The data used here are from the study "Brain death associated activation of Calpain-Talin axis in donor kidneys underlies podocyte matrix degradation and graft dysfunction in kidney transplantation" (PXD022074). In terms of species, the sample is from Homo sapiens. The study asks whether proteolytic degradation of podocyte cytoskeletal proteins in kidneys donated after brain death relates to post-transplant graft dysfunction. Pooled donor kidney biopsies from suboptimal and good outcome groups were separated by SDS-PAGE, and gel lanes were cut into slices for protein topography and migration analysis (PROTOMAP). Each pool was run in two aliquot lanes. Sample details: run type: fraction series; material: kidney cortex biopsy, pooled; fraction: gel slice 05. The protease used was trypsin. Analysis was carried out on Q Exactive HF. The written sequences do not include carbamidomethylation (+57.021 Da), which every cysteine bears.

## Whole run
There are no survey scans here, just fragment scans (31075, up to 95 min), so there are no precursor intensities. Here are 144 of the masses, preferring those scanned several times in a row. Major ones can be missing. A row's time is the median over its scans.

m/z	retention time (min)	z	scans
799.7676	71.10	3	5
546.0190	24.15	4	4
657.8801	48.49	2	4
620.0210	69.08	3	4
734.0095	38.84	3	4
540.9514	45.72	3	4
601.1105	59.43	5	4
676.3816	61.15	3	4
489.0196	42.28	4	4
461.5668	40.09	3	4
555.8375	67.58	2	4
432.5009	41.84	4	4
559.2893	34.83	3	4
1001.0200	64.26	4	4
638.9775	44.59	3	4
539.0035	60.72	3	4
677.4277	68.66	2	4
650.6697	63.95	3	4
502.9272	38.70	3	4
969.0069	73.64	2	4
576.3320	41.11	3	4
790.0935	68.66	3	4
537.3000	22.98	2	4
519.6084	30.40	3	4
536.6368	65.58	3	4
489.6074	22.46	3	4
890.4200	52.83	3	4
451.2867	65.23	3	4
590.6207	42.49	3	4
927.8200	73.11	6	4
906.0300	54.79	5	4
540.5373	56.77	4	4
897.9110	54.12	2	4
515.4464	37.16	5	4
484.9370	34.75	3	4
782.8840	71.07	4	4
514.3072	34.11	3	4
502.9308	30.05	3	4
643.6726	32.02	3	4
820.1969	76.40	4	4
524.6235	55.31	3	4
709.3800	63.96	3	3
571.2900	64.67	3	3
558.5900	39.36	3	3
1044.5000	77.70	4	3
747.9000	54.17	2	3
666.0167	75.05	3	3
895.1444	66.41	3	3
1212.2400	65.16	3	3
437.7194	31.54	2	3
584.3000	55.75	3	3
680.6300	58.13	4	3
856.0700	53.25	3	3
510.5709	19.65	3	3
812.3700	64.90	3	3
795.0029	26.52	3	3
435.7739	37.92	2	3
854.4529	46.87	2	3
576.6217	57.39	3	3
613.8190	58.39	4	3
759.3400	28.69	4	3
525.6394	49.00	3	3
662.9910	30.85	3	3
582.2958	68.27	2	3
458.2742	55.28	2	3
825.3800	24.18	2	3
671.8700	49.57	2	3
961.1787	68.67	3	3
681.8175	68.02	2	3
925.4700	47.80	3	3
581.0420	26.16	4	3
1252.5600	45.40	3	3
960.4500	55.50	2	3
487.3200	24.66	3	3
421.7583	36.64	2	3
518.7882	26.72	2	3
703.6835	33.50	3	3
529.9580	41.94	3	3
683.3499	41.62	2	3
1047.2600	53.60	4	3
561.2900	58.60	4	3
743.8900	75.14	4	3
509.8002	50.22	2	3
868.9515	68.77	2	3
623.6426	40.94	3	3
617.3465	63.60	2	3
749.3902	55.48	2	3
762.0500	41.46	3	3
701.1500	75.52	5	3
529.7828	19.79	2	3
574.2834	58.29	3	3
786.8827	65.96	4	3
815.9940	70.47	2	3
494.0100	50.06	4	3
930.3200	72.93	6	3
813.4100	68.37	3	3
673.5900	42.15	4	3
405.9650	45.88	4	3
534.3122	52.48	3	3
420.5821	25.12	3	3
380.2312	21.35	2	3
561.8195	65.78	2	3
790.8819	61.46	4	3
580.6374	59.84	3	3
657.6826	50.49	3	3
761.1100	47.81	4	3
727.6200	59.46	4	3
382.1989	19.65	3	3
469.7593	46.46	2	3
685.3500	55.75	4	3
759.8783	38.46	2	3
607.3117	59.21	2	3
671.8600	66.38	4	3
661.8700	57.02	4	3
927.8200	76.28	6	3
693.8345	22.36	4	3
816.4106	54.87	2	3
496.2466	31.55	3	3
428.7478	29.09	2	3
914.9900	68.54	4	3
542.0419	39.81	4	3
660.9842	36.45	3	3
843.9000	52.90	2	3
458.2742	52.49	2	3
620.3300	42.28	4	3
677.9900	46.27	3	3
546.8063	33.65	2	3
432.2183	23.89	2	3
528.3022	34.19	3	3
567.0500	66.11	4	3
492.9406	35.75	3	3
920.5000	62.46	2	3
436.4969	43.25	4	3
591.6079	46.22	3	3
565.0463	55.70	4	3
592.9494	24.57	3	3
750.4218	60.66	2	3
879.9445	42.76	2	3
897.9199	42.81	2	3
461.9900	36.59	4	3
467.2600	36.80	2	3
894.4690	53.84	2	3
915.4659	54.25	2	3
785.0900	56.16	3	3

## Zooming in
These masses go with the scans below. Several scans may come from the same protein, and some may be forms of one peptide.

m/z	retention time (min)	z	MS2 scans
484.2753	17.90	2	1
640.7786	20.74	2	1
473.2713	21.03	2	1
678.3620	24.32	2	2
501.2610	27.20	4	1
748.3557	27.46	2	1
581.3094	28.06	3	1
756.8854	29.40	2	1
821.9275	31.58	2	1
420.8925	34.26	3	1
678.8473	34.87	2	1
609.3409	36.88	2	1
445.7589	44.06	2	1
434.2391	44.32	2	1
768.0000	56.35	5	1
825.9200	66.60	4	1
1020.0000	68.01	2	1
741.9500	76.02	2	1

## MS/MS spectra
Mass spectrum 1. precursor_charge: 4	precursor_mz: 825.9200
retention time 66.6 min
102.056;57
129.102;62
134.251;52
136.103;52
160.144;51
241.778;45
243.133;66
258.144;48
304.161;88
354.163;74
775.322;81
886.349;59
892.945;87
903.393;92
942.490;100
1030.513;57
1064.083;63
Matched peaks:
mz,ion
102.056,imm. E
243.133,EL internal
258.144,EK internal
304.161,y2+
775.322,y6+
886.349,y7-NH3+
892.945,b16++
903.393,y7+
942.490,b17++
1030.513,b9+
Top candidate: VSELEKQTDDLRGEIAVLEATVQNNQDER selected as M+1
Match probability: 0.60
Other candidates: -
From: Early endosome antigen 1 (EEA1, Q15075), if the peptide is right

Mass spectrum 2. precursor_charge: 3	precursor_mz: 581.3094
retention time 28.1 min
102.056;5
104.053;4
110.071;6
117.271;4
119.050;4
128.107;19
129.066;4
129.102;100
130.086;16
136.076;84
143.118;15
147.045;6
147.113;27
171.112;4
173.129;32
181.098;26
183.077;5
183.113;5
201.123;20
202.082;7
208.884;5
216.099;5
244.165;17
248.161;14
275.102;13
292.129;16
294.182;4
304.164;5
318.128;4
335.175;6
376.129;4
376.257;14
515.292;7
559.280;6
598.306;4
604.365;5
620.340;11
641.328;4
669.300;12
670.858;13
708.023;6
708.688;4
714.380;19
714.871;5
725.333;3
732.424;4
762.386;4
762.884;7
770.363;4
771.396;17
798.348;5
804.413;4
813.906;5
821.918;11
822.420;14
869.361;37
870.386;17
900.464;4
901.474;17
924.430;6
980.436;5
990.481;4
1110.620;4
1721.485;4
Matched peaks:
mz,ion
102.056,imm. E
110.071,imm. H
129.102,y1-H2O+
130.086,y1-NH3+
147.113,y1+
173.129,a2+
183.113,b2-H2O+
201.123,b2+
248.161,y2+
318.128,STE internal
376.257,y3+
604.365,y5+
620.340,y10++
670.858,y11++
714.380,y12++
732.424,y6+
762.386,y13-H2O++
762.884,y13-NH3++
771.396,y13++
821.918,y14++
822.420,y14++ 13C
1110.620,y9+
Top candidate: VTNSTELQHQLDKTK
Match probability: 0.99
Other candidates: -
From: Early endosome antigen 1 (EEA1, Q15075)

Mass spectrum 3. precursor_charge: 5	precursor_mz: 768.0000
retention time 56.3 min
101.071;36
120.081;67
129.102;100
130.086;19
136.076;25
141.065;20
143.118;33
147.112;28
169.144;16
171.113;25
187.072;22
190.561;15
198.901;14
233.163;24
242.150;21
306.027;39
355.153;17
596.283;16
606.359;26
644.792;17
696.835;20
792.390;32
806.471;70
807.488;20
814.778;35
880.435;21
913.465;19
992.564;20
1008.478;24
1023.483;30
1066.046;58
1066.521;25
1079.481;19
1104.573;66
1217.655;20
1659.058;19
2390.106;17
Matched peaks:
mz,ion
101.071,imm. Q
129.102,y1-H2O+
130.086,y1-NH3+
147.112,y1+
187.072,b2+
696.835,b13++
792.390,b7+
814.778,y21+++
1008.478,b9+
1104.573,y10+
1217.655,y11+
Top candidate: ADLQNHLDTAQNALQDKQQELNKITTQLDQVTAK selected as M+2
Match probability: 0.45
Other candidates: ADLQNHLDTAQNALQDKQQELN[Deamidated]KITTQLDQVTAK selected as M+1, 0.05
From: Early endosome antigen 1 (EEA1, Q15075), if the peptide is right

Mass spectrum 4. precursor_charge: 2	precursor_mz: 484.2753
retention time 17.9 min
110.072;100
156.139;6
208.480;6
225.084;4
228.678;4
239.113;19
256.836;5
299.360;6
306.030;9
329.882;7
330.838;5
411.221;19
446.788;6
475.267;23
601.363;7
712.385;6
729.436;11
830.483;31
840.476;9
Matched peaks:
mz,ion
110.072,imm. H
239.113,b2+
411.221,b7++
475.267,prec-H2O++
729.436,y6+
830.483,y7+
Top candidate: HTQALNRK
Match probability: 0.90
Other candidates: -
From: Early endosome antigen 1 (EEA1, Q15075)

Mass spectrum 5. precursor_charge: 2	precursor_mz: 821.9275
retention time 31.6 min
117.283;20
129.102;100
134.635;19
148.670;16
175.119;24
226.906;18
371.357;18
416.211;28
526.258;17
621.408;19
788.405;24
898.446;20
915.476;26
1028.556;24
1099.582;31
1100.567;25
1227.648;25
Matched peaks:
mz,ion
175.119,y1+
416.211,b4+
526.258,b5-H2O+
898.446,y7-NH3+
915.476,y7+
1028.556,y8+
1099.582,y9+
1227.648,y10+
Top candidate: ASKEQALQDLQQQR
Match probability: 0.90
Other candidates: -
From: Early endosome antigen 1 (EEA1, Q15075)

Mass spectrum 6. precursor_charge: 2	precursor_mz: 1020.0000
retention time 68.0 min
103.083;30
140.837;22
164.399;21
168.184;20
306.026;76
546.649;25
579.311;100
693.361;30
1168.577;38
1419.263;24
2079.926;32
Matched peaks:
mz,ion
579.311,y5+
693.361,y6+
1168.577,y10+
Top candidate: FSGSAFSSVFQSINPSTFK selected as M+1
Match probability: 0.60
Other candidates: -
From: FYVE, RhoGEF and PH domain-containing protein 5 (FGD5, Q6ZNL6), if the peptide is right

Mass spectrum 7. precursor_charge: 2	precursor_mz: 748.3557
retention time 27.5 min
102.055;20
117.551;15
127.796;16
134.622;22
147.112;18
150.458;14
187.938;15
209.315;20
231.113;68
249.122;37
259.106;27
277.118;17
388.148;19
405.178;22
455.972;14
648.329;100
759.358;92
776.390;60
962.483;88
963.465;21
Matched peaks:
mz,ion
102.055,a1+
147.112,y1+
249.122,a2+
259.106,b2-H2O+
277.118,b2+
388.148,b3-H2O+
405.178,FEQ internal
648.329,y7+
759.358,y8-NH3+
776.390,y8+
962.483,y10+
Top candidate: EFEQSVQGGSQTAK
Match probability: 0.90
Other candidates: -
From: FYVE, RhoGEF and PH domain-containing protein 5 (FGD5, Q6ZNL6)

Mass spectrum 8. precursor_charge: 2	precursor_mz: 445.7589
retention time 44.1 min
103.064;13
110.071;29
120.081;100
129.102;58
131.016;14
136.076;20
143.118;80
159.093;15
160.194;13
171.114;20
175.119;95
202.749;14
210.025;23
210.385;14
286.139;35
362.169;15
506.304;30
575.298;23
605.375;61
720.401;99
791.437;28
Matched peaks:
mz,ion
120.081,imm. F
143.118,a2+
171.114,b2+
175.119,y1+
286.139,b3+
362.169,DVF internal
506.304,y4+
605.375,y5+
720.401,y6+
791.437,y7+
Top candidate: VADVFLAR
Match probability: 0.99
Other candidates: -
From: FYVE, RhoGEF and PH domain-containing protein 5 (FGD5, Q6ZNL6)

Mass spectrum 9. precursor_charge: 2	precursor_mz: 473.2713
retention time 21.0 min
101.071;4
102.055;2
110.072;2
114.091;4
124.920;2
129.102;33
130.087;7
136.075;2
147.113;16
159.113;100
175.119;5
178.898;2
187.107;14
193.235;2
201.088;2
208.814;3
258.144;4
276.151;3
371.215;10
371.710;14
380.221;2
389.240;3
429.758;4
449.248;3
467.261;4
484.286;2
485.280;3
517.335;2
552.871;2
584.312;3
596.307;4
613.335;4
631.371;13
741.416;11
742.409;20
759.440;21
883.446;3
Matched peaks:
mz,ion
101.071,imm. Q
102.055,imm. E
129.102,y1-H2O+
130.087,y1-NH3+
147.113,y1+
159.113,a2+
187.107,b2+
258.144,y2-H2O+
276.151,y2+
371.215,y6-H2O++
371.710,y6-NH3++
380.221,y6++
389.240,y3+
429.758,y7++
484.286,QNKL internal
517.335,y4+
631.371,y5+
741.416,y6-H2O+
742.409,y6-NH3+
759.440,y6+
Top candidate: SVQNKLEK
Match probability: 0.99
Other candidates: -
From: Nucleoprotein TPR (TPR, P12270)

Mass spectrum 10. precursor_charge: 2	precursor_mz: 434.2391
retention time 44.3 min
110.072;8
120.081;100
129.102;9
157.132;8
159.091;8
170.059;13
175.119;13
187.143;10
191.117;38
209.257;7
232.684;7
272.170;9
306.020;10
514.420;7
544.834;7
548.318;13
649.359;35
Matched peaks:
mz,ion
120.081,imm. F
175.119,y1+
191.117,a2+
272.170,y2+
548.318,y4+
649.359,y5+
Top candidate: AFTLYPR
Match probability: 0.98
Other candidates: -
From: FYVE, RhoGEF and PH domain-containing protein 5 (FGD5, Q6ZNL6)

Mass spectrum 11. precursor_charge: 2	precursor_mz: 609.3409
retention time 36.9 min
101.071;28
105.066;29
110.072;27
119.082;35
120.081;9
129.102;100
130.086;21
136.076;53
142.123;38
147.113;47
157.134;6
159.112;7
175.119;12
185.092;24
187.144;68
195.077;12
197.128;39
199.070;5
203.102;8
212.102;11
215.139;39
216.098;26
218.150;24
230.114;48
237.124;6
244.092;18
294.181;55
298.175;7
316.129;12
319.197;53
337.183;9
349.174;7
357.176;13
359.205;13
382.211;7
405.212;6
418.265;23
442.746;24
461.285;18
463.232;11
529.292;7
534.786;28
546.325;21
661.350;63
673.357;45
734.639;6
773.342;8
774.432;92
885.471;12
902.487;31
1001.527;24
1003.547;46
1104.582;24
Matched peaks:
mz,ion
101.071,imm. Q
129.102,y1-H2O+
130.086,y1-NH3+
147.113,y1+
185.092,TT-H2O internal
187.144,a2+
197.128,b2-H2O+
203.102,TT internal
212.102,TQ-H2O internal
215.139,b2+
216.098,DQ-CO internal
218.150,y2+
230.114,TQ internal
244.092,DQ internal
298.175,b3-H2O+
319.197,y3+
357.176,QLD internal
418.265,y4+
442.746,y8-H2O++
529.292,y5-NH3+
546.325,y5+
661.350,y6+
774.432,y7+
885.471,y8-NH3+
902.487,y8+
1003.547,y9+
1104.582,y10+
Top candidate: ITTQLDQVTAK
Match probability: 0.99
Other candidates: -
From: Early endosome antigen 1 (EEA1, Q15075)

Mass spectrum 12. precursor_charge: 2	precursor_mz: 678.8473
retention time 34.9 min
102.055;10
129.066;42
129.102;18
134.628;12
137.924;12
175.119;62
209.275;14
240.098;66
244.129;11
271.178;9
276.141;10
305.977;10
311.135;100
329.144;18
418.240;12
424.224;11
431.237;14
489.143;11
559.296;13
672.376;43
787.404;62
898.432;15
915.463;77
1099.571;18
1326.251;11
Against scan 5, this peptide measures about 286.16 Da lighter. The peaks in common include scan 5's y1+, y7+ and y9+.
Matched peaks:
mz,ion
102.055,a1+
175.119,y1+
240.098,b2-H2O+
311.135,b3-H2O+
329.144,b3+
424.224,b4-H2O+
431.237,y3+
559.296,y4+
672.376,y5+
787.404,y6+
898.432,y7-NH3+
915.463,y7+
1099.571,y9+
Top candidate: EQALQDLQQQR
Match probability: 0.99
Other candidates: -
From: Early endosome antigen 1 (EEA1, Q15075)

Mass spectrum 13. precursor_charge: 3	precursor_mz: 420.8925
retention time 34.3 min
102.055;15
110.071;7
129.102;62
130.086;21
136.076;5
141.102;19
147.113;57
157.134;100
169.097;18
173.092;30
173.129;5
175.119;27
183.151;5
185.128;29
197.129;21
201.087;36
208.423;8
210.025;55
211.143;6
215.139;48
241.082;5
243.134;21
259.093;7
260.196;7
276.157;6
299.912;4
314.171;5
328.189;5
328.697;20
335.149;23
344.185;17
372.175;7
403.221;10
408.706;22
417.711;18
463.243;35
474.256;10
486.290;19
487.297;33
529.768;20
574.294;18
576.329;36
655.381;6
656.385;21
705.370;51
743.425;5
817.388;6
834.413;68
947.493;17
Matched peaks:
mz,ion
102.055,imm. E
157.134,a2+
173.092,AE-CO internal
175.119,y1+
185.128,b2+
201.087,AE internal
215.139,EI-CO internal
241.082,EE-H2O internal
243.134,EI internal
259.093,EE internal
314.171,b3+
335.149,y2+
344.185,y5-H2O++
372.175,EIE internal
408.706,y6-H2O++
417.711,y6++
463.243,y3+
474.256,y7++
529.768,y8-H2O++
574.294,y9++
576.329,y4+
705.370,y5+
817.388,y6-NH3+
834.413,y6+
947.493,y7+
Top candidate: LAEIEEIKCR
Match probability: 0.99
Other candidates: -
From: Early endosome antigen 1 (EEA1, Q15075)

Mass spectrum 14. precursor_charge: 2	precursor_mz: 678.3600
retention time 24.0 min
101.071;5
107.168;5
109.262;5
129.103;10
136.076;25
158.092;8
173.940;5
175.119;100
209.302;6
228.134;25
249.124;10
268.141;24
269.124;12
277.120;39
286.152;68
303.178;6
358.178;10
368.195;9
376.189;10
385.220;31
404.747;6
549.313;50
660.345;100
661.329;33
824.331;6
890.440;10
Matched peaks: no ion series assigned
Top candidate: no confident match

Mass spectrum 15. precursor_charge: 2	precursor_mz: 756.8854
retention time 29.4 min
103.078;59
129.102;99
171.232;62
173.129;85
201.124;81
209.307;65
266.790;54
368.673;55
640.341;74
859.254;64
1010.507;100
Matched peaks:
mz,ion
129.102,y1-H2O+
173.129,a2+
201.124,b2+
640.341,y5+
1010.507,b9+
Top candidate: VTNSTELQHQLDK
Match probability: 0.90
Other candidates: -
From: Early endosome antigen 1 (EEA1, Q15075)

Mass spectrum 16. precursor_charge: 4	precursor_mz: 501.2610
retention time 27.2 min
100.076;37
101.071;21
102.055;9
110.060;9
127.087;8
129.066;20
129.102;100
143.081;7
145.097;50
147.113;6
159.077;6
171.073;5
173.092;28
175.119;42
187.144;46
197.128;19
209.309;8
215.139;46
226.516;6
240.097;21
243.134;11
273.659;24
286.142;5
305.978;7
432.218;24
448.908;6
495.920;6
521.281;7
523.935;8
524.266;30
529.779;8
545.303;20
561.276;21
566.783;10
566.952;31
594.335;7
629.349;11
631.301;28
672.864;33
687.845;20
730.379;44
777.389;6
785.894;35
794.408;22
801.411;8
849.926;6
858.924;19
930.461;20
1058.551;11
Matched peaks:
mz,ion
101.071,imm. Q
102.055,imm. E
145.097,a2+
159.077,SA internal
173.092,b2+
175.119,y1+
187.144,TL-CO internal
197.128,TL-H2O internal
215.139,TL internal
243.134,LE internal
432.218,y3+
448.908,y11+++
524.266,b14+++
529.779,y8++
545.303,y4+
566.952,b15+++
629.349,y10++
672.864,y11++
730.379,y12++
777.389,b14-NH3++
785.894,b14++
794.408,y13++
801.411,y6+
849.926,b15++
858.924,y14++
930.461,y7+
1058.551,y8+
Top candidate: ATLEQDSAKKEQQLQER
Match probability: 0.99
Other candidates: -
From: Early endosome antigen 1 (EEA1, Q15075)

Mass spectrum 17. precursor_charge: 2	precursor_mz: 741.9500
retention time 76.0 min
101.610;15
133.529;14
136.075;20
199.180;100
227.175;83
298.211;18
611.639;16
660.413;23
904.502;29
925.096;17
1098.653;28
Matched peaks:
mz,ion
199.180,a2+
227.175,b2+
298.211,b3+
660.413,y6+
1098.653,y10+
Top candidate: ILASPVELALVVMK
Match probability: 0.90
Other candidates: -
From: UDP-glucose:glycoprotein glucosyltransferase 1 (UGGT1, Q9NYU2)

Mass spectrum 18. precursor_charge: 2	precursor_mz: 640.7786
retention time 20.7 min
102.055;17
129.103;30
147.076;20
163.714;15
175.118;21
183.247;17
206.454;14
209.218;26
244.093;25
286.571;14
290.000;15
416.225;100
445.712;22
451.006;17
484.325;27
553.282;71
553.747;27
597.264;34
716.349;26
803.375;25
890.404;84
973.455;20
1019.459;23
Matched peaks:
mz,ion
102.055,imm. E
147.076,a2+
175.118,y1+
244.093,b3-H2O+
416.225,y4+
445.712,y8++
553.282,y5+
553.747,y10++
597.264,y11++
716.349,y6+
803.375,y7+
890.404,y8+
1019.459,y9+
Top candidate: SSSESSYHGPSR
Match probability: 0.99
Other candidates: -
From: FYVE, RhoGEF and PH domain-containing protein 5 (FGD5, Q6ZNL6)

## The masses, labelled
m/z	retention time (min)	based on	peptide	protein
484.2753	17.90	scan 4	HTQALNRK	EEA1
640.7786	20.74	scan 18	SSSESSYHGPSR	FGD5
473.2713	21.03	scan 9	SVQNKLEK	TPR
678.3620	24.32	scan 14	unlabelled	-
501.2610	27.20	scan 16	ATLEQDSAKKEQQLQER	EEA1
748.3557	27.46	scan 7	EFEQSVQGGSQTAK	FGD5
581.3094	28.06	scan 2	VTNSTELQHQLDKTK	EEA1
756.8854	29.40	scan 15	VTNSTELQHQLDK	EEA1
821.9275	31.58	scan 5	ASKEQALQDLQQQR	EEA1
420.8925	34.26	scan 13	LAEIEEIKCR	EEA1
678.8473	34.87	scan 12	EQALQDLQQQR	EEA1
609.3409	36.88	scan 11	ITTQLDQVTAK	EEA1
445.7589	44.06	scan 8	VADVFLAR	FGD5
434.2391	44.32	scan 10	AFTLYPR	FGD5
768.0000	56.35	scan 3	ADLQNHLDTAQNALQDKQQELNKITTQLDQVTAK selected as M+2 (only a guess)	EEA1, if the peptide is right
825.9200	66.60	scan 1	VSELEKQTDDLRGEIAVLEATVQNNQDER selected as M+1 (uncertain)	EEA1, if the peptide is right
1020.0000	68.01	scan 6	FSGSAFSSVFQSINPSTFK selected as M+1 (uncertain)	FGD5, if the peptide is right
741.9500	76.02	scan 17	ILASPVELALVVMK	UGGT1

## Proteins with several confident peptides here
- Scans 2, 4, 5, 11, 12, 13, 15 and 16: 8 peptides of Early endosome antigen 1 (EEA1, Q15075). These scans cover residues 473-487, 686-696, 744-757, 1085-1101, 1126-1135 and 1341-1348 of its 1411 residues. Scans 1 and 3 may belong here too.
- Scans 7, 8, 10 and 18: 4 peptides of FYVE, RhoGEF and PH domain-containing protein 5 (FGD5, Q6ZNL6). These scans cover residues 543-549, 680-691, 976-983 and 1020-1033 of its 1462 residues. Scan 6 may belong here too.